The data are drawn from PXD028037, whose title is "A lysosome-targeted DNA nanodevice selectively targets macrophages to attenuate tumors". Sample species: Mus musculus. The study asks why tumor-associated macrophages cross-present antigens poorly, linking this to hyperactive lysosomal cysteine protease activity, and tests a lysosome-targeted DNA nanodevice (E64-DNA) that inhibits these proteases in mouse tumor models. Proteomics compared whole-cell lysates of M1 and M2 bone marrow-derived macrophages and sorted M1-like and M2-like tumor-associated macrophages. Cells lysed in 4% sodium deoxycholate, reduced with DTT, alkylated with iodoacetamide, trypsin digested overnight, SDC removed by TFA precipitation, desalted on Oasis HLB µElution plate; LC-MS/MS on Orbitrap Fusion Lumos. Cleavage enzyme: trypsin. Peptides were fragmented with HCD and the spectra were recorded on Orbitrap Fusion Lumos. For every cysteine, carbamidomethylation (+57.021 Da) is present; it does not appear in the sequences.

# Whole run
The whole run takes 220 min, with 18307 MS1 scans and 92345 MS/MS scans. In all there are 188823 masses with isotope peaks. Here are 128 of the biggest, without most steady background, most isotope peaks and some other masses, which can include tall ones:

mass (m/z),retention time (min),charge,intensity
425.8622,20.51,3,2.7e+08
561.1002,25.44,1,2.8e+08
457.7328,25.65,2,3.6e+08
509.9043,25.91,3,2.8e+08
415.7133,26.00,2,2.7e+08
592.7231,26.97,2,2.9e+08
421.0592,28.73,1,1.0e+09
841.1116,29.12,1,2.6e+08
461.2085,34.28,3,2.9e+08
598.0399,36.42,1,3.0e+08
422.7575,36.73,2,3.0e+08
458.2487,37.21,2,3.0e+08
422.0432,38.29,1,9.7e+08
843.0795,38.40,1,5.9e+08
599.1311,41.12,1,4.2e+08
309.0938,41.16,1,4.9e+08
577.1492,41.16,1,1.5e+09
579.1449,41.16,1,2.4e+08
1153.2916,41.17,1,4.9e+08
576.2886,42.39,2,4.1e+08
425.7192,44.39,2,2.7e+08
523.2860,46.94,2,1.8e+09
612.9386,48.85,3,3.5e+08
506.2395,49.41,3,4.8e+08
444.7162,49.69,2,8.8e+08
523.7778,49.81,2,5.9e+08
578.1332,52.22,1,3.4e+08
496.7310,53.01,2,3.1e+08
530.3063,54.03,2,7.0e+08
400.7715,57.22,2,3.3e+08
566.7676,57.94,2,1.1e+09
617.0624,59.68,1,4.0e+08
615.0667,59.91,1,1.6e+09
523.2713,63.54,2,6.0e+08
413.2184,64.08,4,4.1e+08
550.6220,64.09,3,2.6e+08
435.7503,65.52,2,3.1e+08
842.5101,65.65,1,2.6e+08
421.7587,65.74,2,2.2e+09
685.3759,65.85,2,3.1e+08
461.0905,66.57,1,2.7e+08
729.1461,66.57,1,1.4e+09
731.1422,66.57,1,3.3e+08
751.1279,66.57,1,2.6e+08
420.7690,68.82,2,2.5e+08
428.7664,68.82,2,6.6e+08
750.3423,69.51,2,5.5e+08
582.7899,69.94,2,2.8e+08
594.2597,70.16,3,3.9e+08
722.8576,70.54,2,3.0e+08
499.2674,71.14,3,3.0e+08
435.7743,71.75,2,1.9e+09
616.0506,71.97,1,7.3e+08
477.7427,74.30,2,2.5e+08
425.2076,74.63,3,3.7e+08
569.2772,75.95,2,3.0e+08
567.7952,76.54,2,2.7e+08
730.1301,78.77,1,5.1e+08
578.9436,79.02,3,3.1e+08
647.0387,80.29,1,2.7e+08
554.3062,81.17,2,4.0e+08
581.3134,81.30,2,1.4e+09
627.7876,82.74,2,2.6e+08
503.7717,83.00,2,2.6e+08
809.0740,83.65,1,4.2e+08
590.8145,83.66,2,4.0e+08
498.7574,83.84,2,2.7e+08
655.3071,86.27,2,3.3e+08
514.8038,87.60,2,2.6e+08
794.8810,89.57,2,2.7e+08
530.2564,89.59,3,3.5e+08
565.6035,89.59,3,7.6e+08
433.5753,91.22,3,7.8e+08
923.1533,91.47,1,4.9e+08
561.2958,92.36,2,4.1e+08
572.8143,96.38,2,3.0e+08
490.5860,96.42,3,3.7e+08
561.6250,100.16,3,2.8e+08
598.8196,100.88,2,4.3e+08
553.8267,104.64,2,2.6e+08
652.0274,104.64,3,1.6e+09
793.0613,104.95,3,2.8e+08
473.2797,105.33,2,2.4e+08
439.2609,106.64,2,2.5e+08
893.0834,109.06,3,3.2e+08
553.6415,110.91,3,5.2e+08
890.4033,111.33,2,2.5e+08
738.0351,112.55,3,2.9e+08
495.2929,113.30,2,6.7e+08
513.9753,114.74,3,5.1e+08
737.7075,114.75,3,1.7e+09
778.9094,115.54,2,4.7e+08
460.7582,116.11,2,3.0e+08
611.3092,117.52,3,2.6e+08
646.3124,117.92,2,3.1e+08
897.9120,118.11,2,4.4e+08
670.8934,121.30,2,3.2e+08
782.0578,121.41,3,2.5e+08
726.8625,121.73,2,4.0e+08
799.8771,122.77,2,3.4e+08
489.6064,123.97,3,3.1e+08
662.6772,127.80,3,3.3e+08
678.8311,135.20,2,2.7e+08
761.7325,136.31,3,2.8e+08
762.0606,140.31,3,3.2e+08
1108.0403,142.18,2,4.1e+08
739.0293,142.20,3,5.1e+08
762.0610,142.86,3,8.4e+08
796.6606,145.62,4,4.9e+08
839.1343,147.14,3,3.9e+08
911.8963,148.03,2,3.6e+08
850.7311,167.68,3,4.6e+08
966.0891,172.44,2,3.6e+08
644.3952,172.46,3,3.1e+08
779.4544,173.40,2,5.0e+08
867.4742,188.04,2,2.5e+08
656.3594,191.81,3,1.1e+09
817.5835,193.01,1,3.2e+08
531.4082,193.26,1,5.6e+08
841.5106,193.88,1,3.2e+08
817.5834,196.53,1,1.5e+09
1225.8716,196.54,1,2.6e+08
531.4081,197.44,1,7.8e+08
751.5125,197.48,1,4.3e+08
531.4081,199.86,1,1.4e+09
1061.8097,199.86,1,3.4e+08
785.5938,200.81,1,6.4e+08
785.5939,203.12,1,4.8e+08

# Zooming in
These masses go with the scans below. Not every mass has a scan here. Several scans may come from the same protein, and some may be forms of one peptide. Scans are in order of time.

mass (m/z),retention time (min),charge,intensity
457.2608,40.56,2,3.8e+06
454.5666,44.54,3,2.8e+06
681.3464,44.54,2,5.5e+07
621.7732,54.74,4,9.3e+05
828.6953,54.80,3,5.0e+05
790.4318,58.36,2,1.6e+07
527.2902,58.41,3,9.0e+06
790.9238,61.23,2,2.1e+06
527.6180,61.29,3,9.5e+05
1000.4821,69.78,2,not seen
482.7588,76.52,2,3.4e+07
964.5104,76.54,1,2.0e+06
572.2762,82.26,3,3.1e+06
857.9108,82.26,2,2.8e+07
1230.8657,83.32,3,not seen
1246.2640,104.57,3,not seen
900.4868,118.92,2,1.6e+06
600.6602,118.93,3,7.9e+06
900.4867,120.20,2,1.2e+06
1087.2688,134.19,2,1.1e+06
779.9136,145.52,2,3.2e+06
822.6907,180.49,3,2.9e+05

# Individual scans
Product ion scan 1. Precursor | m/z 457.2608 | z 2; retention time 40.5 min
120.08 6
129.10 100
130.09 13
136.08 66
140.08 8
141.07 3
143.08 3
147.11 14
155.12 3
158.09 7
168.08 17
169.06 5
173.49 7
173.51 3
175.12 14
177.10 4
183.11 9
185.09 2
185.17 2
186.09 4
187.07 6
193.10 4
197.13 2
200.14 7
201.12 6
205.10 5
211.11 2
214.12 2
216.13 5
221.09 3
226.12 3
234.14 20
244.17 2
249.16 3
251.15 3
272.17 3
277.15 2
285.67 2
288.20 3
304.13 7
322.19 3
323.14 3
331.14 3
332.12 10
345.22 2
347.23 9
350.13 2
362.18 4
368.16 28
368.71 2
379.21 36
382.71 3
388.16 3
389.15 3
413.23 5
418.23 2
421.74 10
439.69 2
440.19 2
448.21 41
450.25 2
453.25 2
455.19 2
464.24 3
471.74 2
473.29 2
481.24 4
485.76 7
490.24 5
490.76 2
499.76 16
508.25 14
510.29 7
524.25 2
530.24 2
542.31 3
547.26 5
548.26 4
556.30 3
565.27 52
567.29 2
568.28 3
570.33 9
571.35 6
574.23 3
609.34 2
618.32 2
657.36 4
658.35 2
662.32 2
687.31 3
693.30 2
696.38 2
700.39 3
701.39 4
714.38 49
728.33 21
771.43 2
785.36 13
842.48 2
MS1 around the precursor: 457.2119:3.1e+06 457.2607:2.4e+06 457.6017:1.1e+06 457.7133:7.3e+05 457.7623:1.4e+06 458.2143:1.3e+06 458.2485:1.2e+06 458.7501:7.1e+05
Annotated peaks:
y1 +K: 147.11
y2 +S: 234.14
y3 +I: 347.23
y4 +Y: 510.29
y5 +F: 657.36
y6 +G: 714.38
y7^2+ +K: 421.74
b2 +AK: 200.14
b5 +GFY: 567.29
y1-18: 129.10
y1-17: 130.09
y2-18: 216.13
y6-18: 696.38
y7-17^2+: 413.23
b2-17: 183.11
int GFY: 368.16
int GFYI: 481.24
imm(F): 120.08
imm(Y): 136.08
What it could be:
* AKGFYISK [almost certain]
Probably mixed in: QGYGEGFR, 2+, precursor 457.21. Ions: y1 175.12, b2 186.09, y2 322.19, y3 379.21, y4 508.25, y5 565.27, y6 728.33, y7 785.36

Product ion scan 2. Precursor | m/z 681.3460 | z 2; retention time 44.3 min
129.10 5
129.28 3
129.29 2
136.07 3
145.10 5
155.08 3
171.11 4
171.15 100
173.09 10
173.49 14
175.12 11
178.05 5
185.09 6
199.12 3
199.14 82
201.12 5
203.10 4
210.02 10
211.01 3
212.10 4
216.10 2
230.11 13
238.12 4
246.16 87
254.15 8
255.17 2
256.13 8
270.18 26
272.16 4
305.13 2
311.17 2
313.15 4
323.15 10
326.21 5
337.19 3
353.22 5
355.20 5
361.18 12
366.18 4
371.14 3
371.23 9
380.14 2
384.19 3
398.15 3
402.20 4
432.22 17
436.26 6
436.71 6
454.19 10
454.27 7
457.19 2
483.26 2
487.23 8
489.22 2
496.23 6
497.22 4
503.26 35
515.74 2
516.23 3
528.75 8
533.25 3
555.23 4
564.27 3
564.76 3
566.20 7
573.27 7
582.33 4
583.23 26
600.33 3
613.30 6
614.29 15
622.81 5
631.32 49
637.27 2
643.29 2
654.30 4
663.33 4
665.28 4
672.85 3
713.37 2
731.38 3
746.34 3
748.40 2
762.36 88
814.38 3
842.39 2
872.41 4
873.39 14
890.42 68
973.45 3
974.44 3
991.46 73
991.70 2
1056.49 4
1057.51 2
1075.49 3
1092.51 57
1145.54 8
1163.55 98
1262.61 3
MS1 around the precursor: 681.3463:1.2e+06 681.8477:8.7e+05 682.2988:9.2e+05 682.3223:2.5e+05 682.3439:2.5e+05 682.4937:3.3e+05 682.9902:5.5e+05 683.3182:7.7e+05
Annotated peaks:
y1 +R: 175.12
y2 +A: 246.16
y3 +D: 361.18
y4 +A: 432.22
y5 +A: 503.26
y6 +Q: 631.32
y7 +M: 762.36
y8 +Q: 890.42
y9 +T: 991.46
y9^2+: 496.23
y10 +T: 1092.51
y11 +A: 1163.55
y12 +V: 1262.61
b2 +VV: 199.14
b3 +A: 270.18
b4 +T: 371.23
b6 +TQ: 600.33
b7 +M: 731.38
y6-18: 613.30
y6-17: 614.29
y8-18: 872.41
y8-17: 873.39
y8-18^2+: 436.71
y9-18: 973.45
y9-17: 974.44
y9-18^2+: 487.23
y10-17: 1075.49
y11-18: 1145.54
y11-18^2+: 573.27
y12-18^2+: 622.81
b4-18: 353.22
b5-18: 454.27
b6-18: 582.33
b7-18: 713.37
a2: 171.15
int AT-28: 145.10
int AT-18: 155.08
int VA: 171.11
int AT: 173.09
int TT-18: 185.09
int TT: 203.10
int TQ-18: 212.10
int TQ: 230.11
int VAT-18: 254.15
int VAT: 272.16
int ATTQ: 402.20
What it could be:
* VVATTQMQAADAR [almost certain]

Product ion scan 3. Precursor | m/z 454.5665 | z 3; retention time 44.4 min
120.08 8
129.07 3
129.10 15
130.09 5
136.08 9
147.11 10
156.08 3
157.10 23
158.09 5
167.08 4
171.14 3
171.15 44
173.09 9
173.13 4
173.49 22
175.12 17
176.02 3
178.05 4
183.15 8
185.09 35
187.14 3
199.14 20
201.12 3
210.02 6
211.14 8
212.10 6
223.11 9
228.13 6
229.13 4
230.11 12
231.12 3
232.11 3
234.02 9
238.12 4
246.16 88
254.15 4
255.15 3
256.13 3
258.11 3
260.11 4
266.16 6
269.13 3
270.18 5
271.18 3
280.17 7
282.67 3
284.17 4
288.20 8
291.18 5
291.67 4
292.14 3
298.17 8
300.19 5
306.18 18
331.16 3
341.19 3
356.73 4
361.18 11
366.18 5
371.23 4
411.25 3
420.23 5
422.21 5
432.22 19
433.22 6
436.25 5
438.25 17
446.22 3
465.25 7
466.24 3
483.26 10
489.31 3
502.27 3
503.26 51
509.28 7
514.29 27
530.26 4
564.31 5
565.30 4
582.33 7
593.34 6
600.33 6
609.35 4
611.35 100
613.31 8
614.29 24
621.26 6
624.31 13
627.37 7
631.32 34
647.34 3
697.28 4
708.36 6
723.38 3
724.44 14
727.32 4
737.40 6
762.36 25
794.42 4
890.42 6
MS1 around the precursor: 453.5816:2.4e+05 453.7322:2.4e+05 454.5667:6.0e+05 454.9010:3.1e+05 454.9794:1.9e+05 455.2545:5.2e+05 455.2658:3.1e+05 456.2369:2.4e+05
The same neutral mass as scan 2, in a different charge state and at about the same time. The peaks in common include that scan's y1, y2, y3, y4, y5, y6, y7 and y8.
Annotated peaks:
y1 +R: 175.12
y2 +A: 246.16
y3 +D: 361.18
y4 +A: 432.22
y5 +A: 503.26
y6 +Q: 631.32
y7 +M: 762.36
y8 +Q: 890.42
b2 +VV: 199.14
b3 +A: 270.18
b4 +T: 371.23
b6 +TQ: 600.33
y1-17: 158.09
y2-17: 229.13
y6-18: 613.31
y6-17: 614.29
b6-18: 582.33
a2: 171.15
int AAD: 258.11
int TTQ: 331.16
What it could be:
* VVATTQMQAADAR [almost certain]

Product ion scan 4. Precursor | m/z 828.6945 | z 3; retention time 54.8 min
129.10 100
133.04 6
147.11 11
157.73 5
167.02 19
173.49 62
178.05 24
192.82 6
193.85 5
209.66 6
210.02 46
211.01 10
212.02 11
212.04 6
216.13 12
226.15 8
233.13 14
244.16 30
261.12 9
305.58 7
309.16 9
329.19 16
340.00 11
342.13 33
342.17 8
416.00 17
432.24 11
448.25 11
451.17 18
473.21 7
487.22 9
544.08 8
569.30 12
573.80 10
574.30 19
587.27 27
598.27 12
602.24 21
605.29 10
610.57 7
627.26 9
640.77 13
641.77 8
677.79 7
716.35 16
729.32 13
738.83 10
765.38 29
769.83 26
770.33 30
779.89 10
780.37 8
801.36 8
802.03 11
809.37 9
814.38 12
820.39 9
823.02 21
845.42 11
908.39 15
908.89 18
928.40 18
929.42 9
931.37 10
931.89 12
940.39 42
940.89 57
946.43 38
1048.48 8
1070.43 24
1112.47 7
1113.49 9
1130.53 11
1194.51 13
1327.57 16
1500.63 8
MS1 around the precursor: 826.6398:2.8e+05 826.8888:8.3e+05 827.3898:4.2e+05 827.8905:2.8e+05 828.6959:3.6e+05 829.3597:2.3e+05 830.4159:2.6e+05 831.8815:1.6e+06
Annotated peaks:
y1 +K: 147.11
y2 +P: 244.16
y4 +ST: 432.24
y5 +H: 569.30
y7 +EF: 845.42
y11^2+: 677.79
y13^2+ +PS: 769.83
y16^2+ +PED: 940.39
b5: 605.29
b8 +PED: 946.43
b18^2+: 1070.43
y1-18: 129.10
y2-18: 226.15
y8-17: 929.42
y16-64^2+: 908.39
y16-18^2+: 931.37
y16-17^2+: 931.89
b5-18: 587.27
b7-17: 814.38
b8-18: 928.40
b10-17: 1113.49
b19-17^2+: 1112.47
p-17^3+: 823.02
int PED: 342.13
int FHST: 473.21
int PYPE: 487.22
int PYPED: 602.24
imm(C(cam)): 133.04
y13^2+ isotope: 770.33
y16-64^2+ isotope: 908.89
y16^2+ isotope: 940.89
What it could be:
* ESKPYPEDPSCTM[Oxidation]TEFHSTPK [highly likely]

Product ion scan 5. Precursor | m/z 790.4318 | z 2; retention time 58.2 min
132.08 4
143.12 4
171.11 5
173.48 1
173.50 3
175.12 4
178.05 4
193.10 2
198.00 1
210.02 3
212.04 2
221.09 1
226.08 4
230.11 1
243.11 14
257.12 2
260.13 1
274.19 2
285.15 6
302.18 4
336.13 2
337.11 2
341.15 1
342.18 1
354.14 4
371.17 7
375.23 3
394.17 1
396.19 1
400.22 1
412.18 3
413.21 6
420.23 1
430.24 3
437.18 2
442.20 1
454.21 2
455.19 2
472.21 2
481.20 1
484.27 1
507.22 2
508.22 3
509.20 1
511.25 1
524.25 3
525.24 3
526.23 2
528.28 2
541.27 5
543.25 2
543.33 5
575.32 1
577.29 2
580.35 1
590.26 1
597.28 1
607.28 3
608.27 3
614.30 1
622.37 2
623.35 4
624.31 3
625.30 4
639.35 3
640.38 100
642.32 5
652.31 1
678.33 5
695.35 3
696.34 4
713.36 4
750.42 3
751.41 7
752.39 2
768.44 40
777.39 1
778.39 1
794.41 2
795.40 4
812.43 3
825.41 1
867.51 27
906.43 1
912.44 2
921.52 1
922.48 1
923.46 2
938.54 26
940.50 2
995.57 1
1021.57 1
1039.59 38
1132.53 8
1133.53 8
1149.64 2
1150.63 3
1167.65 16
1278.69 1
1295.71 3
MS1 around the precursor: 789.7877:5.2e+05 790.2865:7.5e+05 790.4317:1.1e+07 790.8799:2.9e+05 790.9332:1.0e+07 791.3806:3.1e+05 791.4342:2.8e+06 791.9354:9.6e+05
Annotated peaks:
y1 +R: 175.12
y2 +V: 274.19
y3 +T: 375.23
y5 +PA: 543.33
y6 +P: 640.38
y7 +Q: 768.44
y8 +V: 867.51
y9 +A: 938.54
y10 +T: 1039.59
y11 +Q: 1167.65
y12 +Q: 1295.71
b2 +AV: 171.11
b3 +N: 285.15
b4 +Q: 413.21
b5 +Q: 541.27
b6 +T: 642.32
b7 +A: 713.36
b8 +V: 812.43
y6-18: 622.37
y6-17: 623.35
y7-18: 750.42
y7-17: 751.41
y9-17: 921.52
y10-18: 1021.57
y11-18: 1149.64
y11-17: 1150.63
y11-18^2+: 575.32
y12-17: 1278.69
y12-18^2+: 639.35
b4-17: 396.19
b5-17: 524.25
b6-18: 624.31
b6-17: 625.30
b7-18: 695.35
b8-18: 794.41
b8-17: 795.40
b9-18: 922.48
b9-17: 923.46
a2: 143.12
int QT: 230.11
int NQ: 243.11
int QQ: 257.12
int VNQ: 342.18
int NQQ: 371.17
int QTAV: 400.22
int NQQT: 472.21
What it could be:
* AVNQQTAVQPPATVR [almost certain]

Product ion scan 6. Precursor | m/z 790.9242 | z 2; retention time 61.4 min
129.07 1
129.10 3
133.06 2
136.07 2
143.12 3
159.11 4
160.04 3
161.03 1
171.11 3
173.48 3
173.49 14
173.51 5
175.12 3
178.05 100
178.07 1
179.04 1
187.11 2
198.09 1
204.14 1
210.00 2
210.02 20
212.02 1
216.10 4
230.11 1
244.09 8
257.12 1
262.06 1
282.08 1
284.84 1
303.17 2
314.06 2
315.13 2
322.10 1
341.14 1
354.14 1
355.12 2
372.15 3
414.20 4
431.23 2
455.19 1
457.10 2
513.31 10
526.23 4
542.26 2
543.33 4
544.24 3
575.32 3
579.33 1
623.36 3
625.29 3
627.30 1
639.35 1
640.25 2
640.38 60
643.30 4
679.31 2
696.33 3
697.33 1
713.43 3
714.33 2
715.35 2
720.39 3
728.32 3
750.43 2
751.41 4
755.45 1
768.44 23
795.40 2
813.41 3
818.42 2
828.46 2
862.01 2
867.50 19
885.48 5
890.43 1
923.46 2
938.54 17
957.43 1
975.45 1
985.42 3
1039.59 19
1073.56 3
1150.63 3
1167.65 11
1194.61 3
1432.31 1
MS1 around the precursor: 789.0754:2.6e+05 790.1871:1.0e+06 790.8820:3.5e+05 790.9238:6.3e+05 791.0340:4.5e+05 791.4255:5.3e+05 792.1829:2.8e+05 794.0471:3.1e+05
Against scan 5, the neutral mass is about 0.98 Da heavier. Recurring here: that scan's y1, y5, y6, y7, y8, y9, y10 and y11. Moved by the same mass: that scan's b4 to 414.20, b5 to 542.26, b6 to 643.30, b7 to 714.33, b8 to 813.41.
Annotated peaks:
y1 +R: 175.12
y5: 543.33
y6 +P: 640.38
y7 +Q: 768.44
y8 +V: 867.50
y9 +A: 938.54
y10 +T: 1039.59
y11 +Q: 1167.65
b2 +AV: 171.11
b4 +N[Deamidated]Q: 414.20
b5 +Q: 542.26
b6 +T: 643.30
b7 +A: 714.33
b8 +V: 813.41
y6-17: 623.36
y7-18: 750.43
y7-17: 751.41
y11-17: 1150.63
y11-18^2+: 575.32
y12-18^2+: 639.35
b6-18: 625.29
b7-18: 696.33
b8-18: 795.40
b9-18: 923.46
a2: 143.12
int N[Deamidated]Q-28: 216.10
int QT: 230.11
int N[Deamidated]Q: 244.09
int QQ: 257.12
int N[Deamidated]QQ: 372.15
What it could be:
* AVN[Deamidated]QQTAVQPPATVR [highly likely]

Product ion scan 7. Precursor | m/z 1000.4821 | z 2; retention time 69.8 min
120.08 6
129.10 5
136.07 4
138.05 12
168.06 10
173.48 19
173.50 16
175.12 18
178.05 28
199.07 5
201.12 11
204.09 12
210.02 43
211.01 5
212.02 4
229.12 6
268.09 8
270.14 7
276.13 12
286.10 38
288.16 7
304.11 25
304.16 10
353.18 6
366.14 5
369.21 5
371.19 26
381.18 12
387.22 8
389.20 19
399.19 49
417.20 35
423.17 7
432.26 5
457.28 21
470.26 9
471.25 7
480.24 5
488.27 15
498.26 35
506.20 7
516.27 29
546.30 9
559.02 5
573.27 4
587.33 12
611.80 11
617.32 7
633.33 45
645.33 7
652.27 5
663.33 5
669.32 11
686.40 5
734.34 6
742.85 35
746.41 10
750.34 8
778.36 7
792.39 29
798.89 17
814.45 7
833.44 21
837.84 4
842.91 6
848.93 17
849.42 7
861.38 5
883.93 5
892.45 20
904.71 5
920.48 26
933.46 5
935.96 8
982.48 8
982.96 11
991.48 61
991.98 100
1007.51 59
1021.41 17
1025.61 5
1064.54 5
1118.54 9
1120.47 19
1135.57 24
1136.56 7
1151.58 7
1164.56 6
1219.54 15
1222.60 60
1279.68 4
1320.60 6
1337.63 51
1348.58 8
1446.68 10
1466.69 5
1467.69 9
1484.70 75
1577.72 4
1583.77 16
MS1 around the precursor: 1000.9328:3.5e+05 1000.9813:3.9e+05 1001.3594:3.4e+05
Annotated peaks:
y1 +R: 175.12
y2 +E: 304.16
y3 +K: 432.26
y4 +N: 546.30
y5 +S: 633.33
y7 +SI: 833.44
y8 +S: 920.48
y9 +S: 1007.51
y10 +Q: 1135.57
y11 +S: 1222.60
y11^2+: 611.80
y12 +D: 1337.63
y12^2+: 669.32
y13 +F: 1484.70
y13^2+: 742.85
y14 +V: 1583.77
y14^2+: 792.39
y15^2+ +L: 848.93
y16^2+ +S: 892.45
y17^2+ +S: 935.96
b3 +ESS: 304.11
b4 +L: 417.20
b5 +V: 516.27
b6 +F: 663.33
b7 +D: 778.36
y10-17: 1118.54
y12-17: 1320.60
y13-18: 1466.69
y13-17^2+: 734.34
y16-17^2+: 883.93
b2-18: 199.07
b3-18: 286.10
b4-18: 399.19
b5-18: 498.26
b6-18: 645.33
a4: 389.20
a5: 488.27
p-18^2+: 991.48
p-17^2+: 991.98
int SL: 201.12
int SSL-18: 270.14
int SSL: 288.16
int SSLV: 387.22
imm(F): 120.08
What it could be:
* ESSLVFDSQSSSISNKER [almost certain]

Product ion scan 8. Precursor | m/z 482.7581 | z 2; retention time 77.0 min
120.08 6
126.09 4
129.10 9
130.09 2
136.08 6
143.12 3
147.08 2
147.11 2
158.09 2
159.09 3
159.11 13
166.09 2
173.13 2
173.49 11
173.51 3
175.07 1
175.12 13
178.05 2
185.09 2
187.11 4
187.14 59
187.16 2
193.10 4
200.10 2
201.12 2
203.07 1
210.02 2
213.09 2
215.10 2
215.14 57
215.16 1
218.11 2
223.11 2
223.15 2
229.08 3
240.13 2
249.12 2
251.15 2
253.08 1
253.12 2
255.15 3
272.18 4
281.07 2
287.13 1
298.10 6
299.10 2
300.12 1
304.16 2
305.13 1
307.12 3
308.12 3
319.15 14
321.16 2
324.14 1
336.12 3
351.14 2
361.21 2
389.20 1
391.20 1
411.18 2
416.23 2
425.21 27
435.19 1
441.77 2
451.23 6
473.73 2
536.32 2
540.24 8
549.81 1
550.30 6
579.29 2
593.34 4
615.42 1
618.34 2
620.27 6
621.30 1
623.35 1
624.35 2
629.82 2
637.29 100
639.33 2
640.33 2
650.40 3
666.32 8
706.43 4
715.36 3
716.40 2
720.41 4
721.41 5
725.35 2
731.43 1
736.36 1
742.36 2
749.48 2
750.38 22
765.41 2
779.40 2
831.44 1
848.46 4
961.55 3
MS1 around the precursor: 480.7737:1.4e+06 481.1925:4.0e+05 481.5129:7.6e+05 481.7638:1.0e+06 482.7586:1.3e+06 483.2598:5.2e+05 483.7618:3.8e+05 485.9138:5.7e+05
Annotated peaks:
y1 +R: 175.12
y3 +SY: 425.21
y4 +D: 540.24
y5 +P: 637.29
y5^2+: 319.15
y6 +I: 750.38
b2 +TL: 215.14
y1-17: 158.09
y2-17: 321.16
y5-17: 620.27
a2: 187.14
int DS-28: 175.07
int PD-28: 185.09
int DS: 203.07
int PD: 213.09
int PDS: 300.12
imm(Y): 136.08
What it could be:
* TLIPDSYR [almost certain]

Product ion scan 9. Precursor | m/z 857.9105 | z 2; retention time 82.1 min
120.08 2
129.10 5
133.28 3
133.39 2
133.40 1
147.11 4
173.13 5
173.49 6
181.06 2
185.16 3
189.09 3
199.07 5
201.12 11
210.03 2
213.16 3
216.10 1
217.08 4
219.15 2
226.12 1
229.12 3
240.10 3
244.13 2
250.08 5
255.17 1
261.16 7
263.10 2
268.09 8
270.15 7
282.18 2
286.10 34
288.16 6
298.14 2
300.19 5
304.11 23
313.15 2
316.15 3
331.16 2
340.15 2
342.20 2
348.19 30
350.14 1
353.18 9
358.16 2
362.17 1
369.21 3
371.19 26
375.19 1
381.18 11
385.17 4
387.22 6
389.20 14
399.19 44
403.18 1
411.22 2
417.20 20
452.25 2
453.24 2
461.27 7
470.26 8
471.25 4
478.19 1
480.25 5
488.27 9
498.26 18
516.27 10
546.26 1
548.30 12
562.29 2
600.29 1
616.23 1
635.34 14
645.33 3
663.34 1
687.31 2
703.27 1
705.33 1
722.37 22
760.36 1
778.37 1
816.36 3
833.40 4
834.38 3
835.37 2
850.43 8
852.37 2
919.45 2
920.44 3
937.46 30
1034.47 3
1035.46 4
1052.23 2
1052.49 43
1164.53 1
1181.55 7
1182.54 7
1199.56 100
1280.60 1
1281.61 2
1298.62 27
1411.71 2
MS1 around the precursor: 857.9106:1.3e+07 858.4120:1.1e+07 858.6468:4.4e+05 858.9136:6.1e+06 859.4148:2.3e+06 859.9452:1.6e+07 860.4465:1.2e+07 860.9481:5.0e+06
Against scan 7, this peptide measures about 285.14 Da lighter. The peaks in common include scan 7's b3, b4, b5, b6 and b7. Shifted by that mass: scan 7's y3 to 147.11 (y1 here), y4 to 261.16 (y2 here), y5 to 348.19 (y3 here), y7 to 548.30 (y5 here), y8 to 635.34 (y6 here).
Annotated peaks:
y1 +K: 147.11
y2 +N: 261.16
y3 +S: 348.19
y4 +I: 461.27
y5 +S: 548.30
y6 +S: 635.34
y7 +S: 722.37
y8 +Q: 850.43
y9 +S: 937.46
y10 +D: 1052.49
y11 +F: 1199.56
y12 +V: 1298.62
y13 +L: 1411.71
b2 +ES: 217.08
b3 +S: 304.11
b4 +L: 417.20
b5 +V: 516.27
b6 +F: 663.34
b7 +D: 778.37
y1-18: 129.10
y2-17: 244.13
y3-17: 331.16
y8-17: 833.40
y9-18: 919.45
y9-17: 920.44
y10-18: 1034.47
y10-17: 1035.46
y11-18: 1181.55
y11-17: 1182.54
y12-18: 1280.60
y12-17: 1281.61
b2-18: 199.07
b3-18: 286.10
b4-18: 399.19
b5-18: 498.26
b6-18: 645.33
b7-18: 760.36
a2: 189.09
a4: 389.20
a5: 488.27
int SL-28: 173.13
int LV-28: 185.16
int SL: 201.12
int LV: 213.16
int SQ: 216.10
int FD: 263.10
int SSL-18: 270.15
int SLV-18: 282.18
int SSL: 288.16
int SLV: 300.19
int VFD: 362.17
int SSSI: 375.19
int SSLV: 387.22
int FDSQ: 478.19
imm(F): 120.08
What it could be:
* ESSLVFDSQSSSISNK [almost certain]

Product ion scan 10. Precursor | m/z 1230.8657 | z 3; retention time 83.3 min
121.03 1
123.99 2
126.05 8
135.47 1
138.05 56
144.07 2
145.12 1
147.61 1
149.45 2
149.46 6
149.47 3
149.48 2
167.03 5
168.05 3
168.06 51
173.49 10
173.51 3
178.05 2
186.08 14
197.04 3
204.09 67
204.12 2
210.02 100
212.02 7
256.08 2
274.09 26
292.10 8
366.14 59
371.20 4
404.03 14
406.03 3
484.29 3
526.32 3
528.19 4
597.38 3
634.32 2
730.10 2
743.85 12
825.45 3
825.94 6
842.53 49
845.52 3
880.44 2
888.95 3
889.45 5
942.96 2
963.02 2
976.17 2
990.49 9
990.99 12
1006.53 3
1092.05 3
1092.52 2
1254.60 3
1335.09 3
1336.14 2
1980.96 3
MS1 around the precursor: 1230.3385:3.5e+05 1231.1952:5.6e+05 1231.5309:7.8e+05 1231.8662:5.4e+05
Annotated peaks:
y3 +HSK: 371.20
y4 +I: 484.29
y5 +I: 597.38
HexNAc fragment: 138.05
HexNAc fragment: 144.07
HexNAc-2H2O: 168.06
HexNAc-H2O: 186.08
HexNAc: 204.09
NeuAc-H2O: 274.09
NeuAc: 292.10
HexHexNAc: 366.14
Hex2HexNAc: 528.19
Y0^2+: 888.95
Y1^2+: 990.49
Y5^2+: 1335.09
Y0^2+ isotope: 889.45
Y1^2+ isotope: 990.99
What it could be:
* FTCN[Glycan:HexNAc4Hex5NeuAc1]QTTDVIIIHSK [highly likely]

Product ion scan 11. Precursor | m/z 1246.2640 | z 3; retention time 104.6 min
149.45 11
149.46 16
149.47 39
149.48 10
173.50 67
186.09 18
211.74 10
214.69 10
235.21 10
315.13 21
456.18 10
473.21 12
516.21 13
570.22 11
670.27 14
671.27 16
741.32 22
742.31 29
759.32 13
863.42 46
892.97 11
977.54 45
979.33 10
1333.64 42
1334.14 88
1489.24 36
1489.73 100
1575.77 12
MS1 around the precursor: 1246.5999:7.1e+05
Annotated peaks:
y6: 863.42
y25^2+: 1333.64
y28^2+ +PTL: 1489.24
b2 +NA: 186.09
b3 +E: 315.13
b5 +NS: 516.21
b8 +ATA: 759.32
b6-17: 570.22
b7-18: 670.27
b7-17: 671.27
b8-18: 741.32
b8-17: 742.31
y25^2+ isotope: 1334.14
y28^2+ isotope: 1489.73
What it could be:
* NAENSATAPTLPGSTSATTATTTPAVDESKPWNQYR via the M+1 peak [about even]

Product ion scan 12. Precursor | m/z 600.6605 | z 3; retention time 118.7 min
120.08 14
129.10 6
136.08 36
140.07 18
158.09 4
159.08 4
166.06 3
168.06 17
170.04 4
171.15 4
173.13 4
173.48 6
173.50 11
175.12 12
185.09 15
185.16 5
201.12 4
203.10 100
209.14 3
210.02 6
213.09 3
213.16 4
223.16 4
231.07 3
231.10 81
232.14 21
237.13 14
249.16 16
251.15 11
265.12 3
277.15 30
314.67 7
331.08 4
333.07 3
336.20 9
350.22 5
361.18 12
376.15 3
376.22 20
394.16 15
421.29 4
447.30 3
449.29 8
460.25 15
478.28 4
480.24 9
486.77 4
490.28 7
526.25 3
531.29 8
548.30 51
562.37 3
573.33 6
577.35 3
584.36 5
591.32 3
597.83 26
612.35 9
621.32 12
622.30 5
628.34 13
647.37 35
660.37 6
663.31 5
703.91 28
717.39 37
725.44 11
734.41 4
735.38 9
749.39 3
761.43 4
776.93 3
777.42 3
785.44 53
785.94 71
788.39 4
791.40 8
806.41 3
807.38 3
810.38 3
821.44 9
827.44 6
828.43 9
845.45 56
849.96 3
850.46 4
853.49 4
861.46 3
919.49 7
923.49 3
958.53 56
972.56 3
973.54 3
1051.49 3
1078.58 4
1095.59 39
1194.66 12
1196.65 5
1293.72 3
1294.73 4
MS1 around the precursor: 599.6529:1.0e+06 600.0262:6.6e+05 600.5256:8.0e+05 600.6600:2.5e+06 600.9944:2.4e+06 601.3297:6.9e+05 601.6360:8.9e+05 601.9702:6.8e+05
Annotated peaks:
y1 +R: 175.12
y2 +G: 232.14
y3 +E: 361.18
y4 +V: 460.25
y5 +L: 573.33
y6 +S: 660.37
y7 +G: 717.39
y8 +Q: 845.45
y9 +L: 958.53
y10 +H: 1095.59
y10^2+: 548.30
y11 +V: 1194.66
y11^2+: 597.83
y12 +V: 1293.72
y12^2+: 647.37
y13^2+ +L: 703.91
y14^2+ +Y: 785.44
y15^2+ +E: 849.96
b2 +TE: 231.10
b3 +Y: 394.16
y1-17: 158.09
y8-18: 827.44
y8-17: 828.43
y14-17^2+: 776.93
b2-18: 213.09
b3-18: 376.15
a2: 203.10
int SL-28: 173.13
int LV-28: 185.16
int SL: 201.12
int VH-28: 209.14
int LV: 213.16
int HL-28: 223.16
int VH: 237.13
int YL-28: 249.16
int HL: 251.15
int YL: 277.15
int VVH: 336.20
int VHL: 350.22
int YLV: 376.22
int LVVH: 449.29
int VHLQ: 478.28
imm(Y): 136.08
y14^2+ isotope: 785.94
y15^2+ isotope: 850.46
y12 isotope: 1294.73
What it could be:
* TEYLVVHLQGSLVEGR [almost certain]

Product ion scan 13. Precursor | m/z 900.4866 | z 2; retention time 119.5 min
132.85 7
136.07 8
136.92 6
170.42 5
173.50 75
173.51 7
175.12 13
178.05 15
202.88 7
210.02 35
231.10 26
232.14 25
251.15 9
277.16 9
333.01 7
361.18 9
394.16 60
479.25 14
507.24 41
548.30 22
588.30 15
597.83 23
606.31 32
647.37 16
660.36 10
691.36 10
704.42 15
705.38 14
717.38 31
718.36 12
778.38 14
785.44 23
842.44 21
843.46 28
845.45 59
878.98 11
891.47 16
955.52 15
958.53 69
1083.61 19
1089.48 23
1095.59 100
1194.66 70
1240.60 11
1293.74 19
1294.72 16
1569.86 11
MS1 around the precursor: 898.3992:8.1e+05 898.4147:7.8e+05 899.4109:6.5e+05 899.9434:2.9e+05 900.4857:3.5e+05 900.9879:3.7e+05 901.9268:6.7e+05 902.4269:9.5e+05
Same neutral mass as scan 12, at another charge. Recurring here: that scan's y9, y10, y10^2+, y11, y11^2+, y12, y12^2+ and y14^2+.
Annotated peaks:
y1 +R: 175.12
y2 +G: 232.14
y3 +E: 361.18
y6 +SLV: 660.36
y7 +G: 717.38
y8 +Q: 845.45
y9 +L: 958.53
y10 +H: 1095.59
y10^2+: 548.30
y11 +V: 1194.66
y11^2+: 597.83
y12 +V: 1293.74
y12^2+: 647.37
y14 +YL: 1569.86
y14^2+: 785.44
b2 +TE: 231.10
b3 +Y: 394.16
b4 +L: 507.24
b5 +V: 606.31
b6 +V: 705.38
b7 +H: 842.44
b8 +L: 955.52
b5-18: 588.30
a4: 479.25
p-18^2+: 891.47
int HL: 251.15
int YL: 277.16
imm(Y): 136.07
What it could be:
* TEYLVVHLQGSLVEGR [almost certain]

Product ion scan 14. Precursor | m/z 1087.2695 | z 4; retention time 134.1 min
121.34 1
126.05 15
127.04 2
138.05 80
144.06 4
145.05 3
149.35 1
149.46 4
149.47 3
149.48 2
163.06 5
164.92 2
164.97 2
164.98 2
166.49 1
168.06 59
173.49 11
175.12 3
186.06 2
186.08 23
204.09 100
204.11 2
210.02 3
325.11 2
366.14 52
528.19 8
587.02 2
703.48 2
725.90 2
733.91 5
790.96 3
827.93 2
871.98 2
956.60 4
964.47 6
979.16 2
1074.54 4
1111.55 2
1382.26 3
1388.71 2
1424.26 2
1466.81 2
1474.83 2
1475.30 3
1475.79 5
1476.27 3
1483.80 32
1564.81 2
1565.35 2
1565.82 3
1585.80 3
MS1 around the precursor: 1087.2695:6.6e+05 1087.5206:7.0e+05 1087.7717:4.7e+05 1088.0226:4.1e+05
Annotated peaks: nothing assigned
What it could be: unidentified

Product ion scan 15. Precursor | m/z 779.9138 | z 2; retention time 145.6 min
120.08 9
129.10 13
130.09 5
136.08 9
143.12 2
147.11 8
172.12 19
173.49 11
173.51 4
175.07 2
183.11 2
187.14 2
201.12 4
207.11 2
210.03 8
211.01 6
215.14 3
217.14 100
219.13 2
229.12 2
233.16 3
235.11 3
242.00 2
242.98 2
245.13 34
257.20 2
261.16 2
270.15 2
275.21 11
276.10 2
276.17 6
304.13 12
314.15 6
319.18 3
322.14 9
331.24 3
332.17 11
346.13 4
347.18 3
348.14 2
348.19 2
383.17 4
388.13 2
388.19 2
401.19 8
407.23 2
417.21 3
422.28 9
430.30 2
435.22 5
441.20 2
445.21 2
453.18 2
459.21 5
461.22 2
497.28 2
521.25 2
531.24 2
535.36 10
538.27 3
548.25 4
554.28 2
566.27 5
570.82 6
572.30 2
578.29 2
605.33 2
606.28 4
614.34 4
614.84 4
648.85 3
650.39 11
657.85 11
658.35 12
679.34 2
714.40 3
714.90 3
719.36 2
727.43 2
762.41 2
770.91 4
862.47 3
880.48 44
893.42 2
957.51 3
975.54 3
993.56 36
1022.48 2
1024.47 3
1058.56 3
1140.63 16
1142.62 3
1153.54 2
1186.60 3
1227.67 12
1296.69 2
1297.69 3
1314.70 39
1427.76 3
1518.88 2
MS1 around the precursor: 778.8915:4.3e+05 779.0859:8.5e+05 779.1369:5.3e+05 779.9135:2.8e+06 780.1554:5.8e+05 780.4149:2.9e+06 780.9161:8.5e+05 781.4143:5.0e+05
Annotated peaks:
y1 +K: 147.11
y2 +K: 275.21
y3 +F: 422.28
y4 +L: 535.36
y5 +D: 650.39
y7 +TE: 880.48
y8 +L: 993.56
y8^2+: 497.28
y9 +F: 1140.63
y9^2+: 570.82
y10 +S: 1227.67
y10^2+: 614.34
y11 +S: 1314.70
y11^2+: 657.85
y12^2+ +L: 714.40
b2 +ML: 245.13
b3 +S: 332.17
b5 +SF: 566.27
b9: 1024.47
y1-18: 129.10
y1-17: 130.09
y2-18: 257.20
y6-17: 762.41
y7-18: 862.47
y10-18^2+: 605.33
y11-18: 1296.69
y11-18^2+: 648.85
b3-18: 314.15
b4-18: 401.19
b5-18: 548.25
a2: 217.14
a5: 538.27
p-18^2+: 770.91
int SS: 175.07
int LS-18: 183.11
int LT-28: 187.14
int LS: 201.12
int SF-28: 207.11
int LT: 215.14
int DL: 229.12
int FL-28: 233.16
int SF: 235.11
int FL: 261.16
int FK: 276.17
int SSF-18: 304.13
int SSF: 322.14
int TED: 346.13
int SFL: 348.19
int LSSF: 435.22
int LTED: 459.21
imm(F): 120.08
y10^2+ isotope: 614.84
y11^2+ isotope: 658.35
y12^2+ isotope: 714.90
y11-18 isotope: 1297.69
What it could be:
* MLSSFLTEDLFKK [almost certain]

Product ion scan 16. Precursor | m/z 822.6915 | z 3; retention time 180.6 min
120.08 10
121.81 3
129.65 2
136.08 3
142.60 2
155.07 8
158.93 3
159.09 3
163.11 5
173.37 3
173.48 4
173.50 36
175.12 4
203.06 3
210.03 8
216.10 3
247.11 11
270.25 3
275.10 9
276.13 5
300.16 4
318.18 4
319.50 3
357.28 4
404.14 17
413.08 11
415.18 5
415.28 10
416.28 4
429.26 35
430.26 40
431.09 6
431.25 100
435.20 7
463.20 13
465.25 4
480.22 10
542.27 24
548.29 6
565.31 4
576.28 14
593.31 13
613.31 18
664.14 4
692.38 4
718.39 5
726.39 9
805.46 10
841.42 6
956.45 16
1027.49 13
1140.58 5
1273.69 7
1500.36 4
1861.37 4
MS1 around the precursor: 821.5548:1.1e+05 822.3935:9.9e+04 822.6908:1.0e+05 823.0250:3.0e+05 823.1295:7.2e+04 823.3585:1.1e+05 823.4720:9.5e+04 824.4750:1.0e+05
Annotated peaks:
y1 +R: 175.12
y4 +GFY: 542.27
y5 +A: 613.31
y6 +L: 726.39
y7 +D: 841.42
y8 +D: 956.45
y9 +A: 1027.49
b2 +[Gln->pyro-Glu]-QY: 275.10
b3 +E: 404.14
a2: 247.11
int AGF: 276.13
int GEL: 300.16
int LADD: 415.18
imm(F): 120.08
imm(Y): 136.08
What it could be:
* [Gln->pyro-Glu]-QYEMDSQFQGELADDLAGFYR [almost certain]

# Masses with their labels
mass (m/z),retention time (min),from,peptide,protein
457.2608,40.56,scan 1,AKGFYISK,Anpep
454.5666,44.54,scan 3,VVATTQMQAADAR,Anpep
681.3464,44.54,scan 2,VVATTQMQAADAR,Anpep
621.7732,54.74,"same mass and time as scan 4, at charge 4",ESKPYPEDPSCTM[Oxidation]TEFHSTPK,Anpep
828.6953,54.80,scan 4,ESKPYPEDPSCTM[Oxidation]TEFHSTPK,Anpep
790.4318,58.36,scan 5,AVNQQTAVQPPATVR,Anpep
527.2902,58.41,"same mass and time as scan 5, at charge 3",AVNQQTAVQPPATVR,Anpep
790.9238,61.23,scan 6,AVN[Deamidated]QQTAVQPPATVR,Anpep
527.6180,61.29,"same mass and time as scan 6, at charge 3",AVN[Deamidated]QQTAVQPPATVR,Anpep
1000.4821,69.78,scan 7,ESSLVFDSQSSSISNKER,Anpep
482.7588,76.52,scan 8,TLIPDSYR,Anpep
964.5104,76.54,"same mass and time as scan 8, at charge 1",TLIPDSYR,Anpep
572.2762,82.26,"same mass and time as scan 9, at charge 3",ESSLVFDSQSSSISNK,Anpep
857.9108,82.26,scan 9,ESSLVFDSQSSSISNK,Anpep
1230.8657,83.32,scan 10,FTCN[Glycan:HexNAc4Hex5NeuAc1]QTTDVIIIHSK,Anpep
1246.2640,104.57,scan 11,NAENSATAPTLPGSTSATTATTTPAVDESKPWNQYR via the M+1 peak (uncertain),"Anpep, if the peptide is right"
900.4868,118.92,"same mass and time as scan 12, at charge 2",TEYLVVHLQGSLVEGR,Anpep
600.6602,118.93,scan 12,TEYLVVHLQGSLVEGR,Anpep
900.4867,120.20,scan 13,TEYLVVHLQGSLVEGR,Anpep
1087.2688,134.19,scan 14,unknown,-
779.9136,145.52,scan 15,MLSSFLTEDLFKK,Anpep
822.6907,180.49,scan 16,[Gln->pyro-Glu]-QYEMDSQFQGELADDLAGFYR,Anpep

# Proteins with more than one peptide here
- Scans 1, 2, 3, 4, 5, 6, 7, 8, 9, 10, 12, 13, 15 and 16: 11 peptides of Aminopeptidase N (Anpep, P97449). These scans cover residues 2-9, 79-86, 111-125, 159-195, 206-218, 253-273, 363-380, 485-497 and 523-537 of its 966 residues. Scan 11 may belong here too.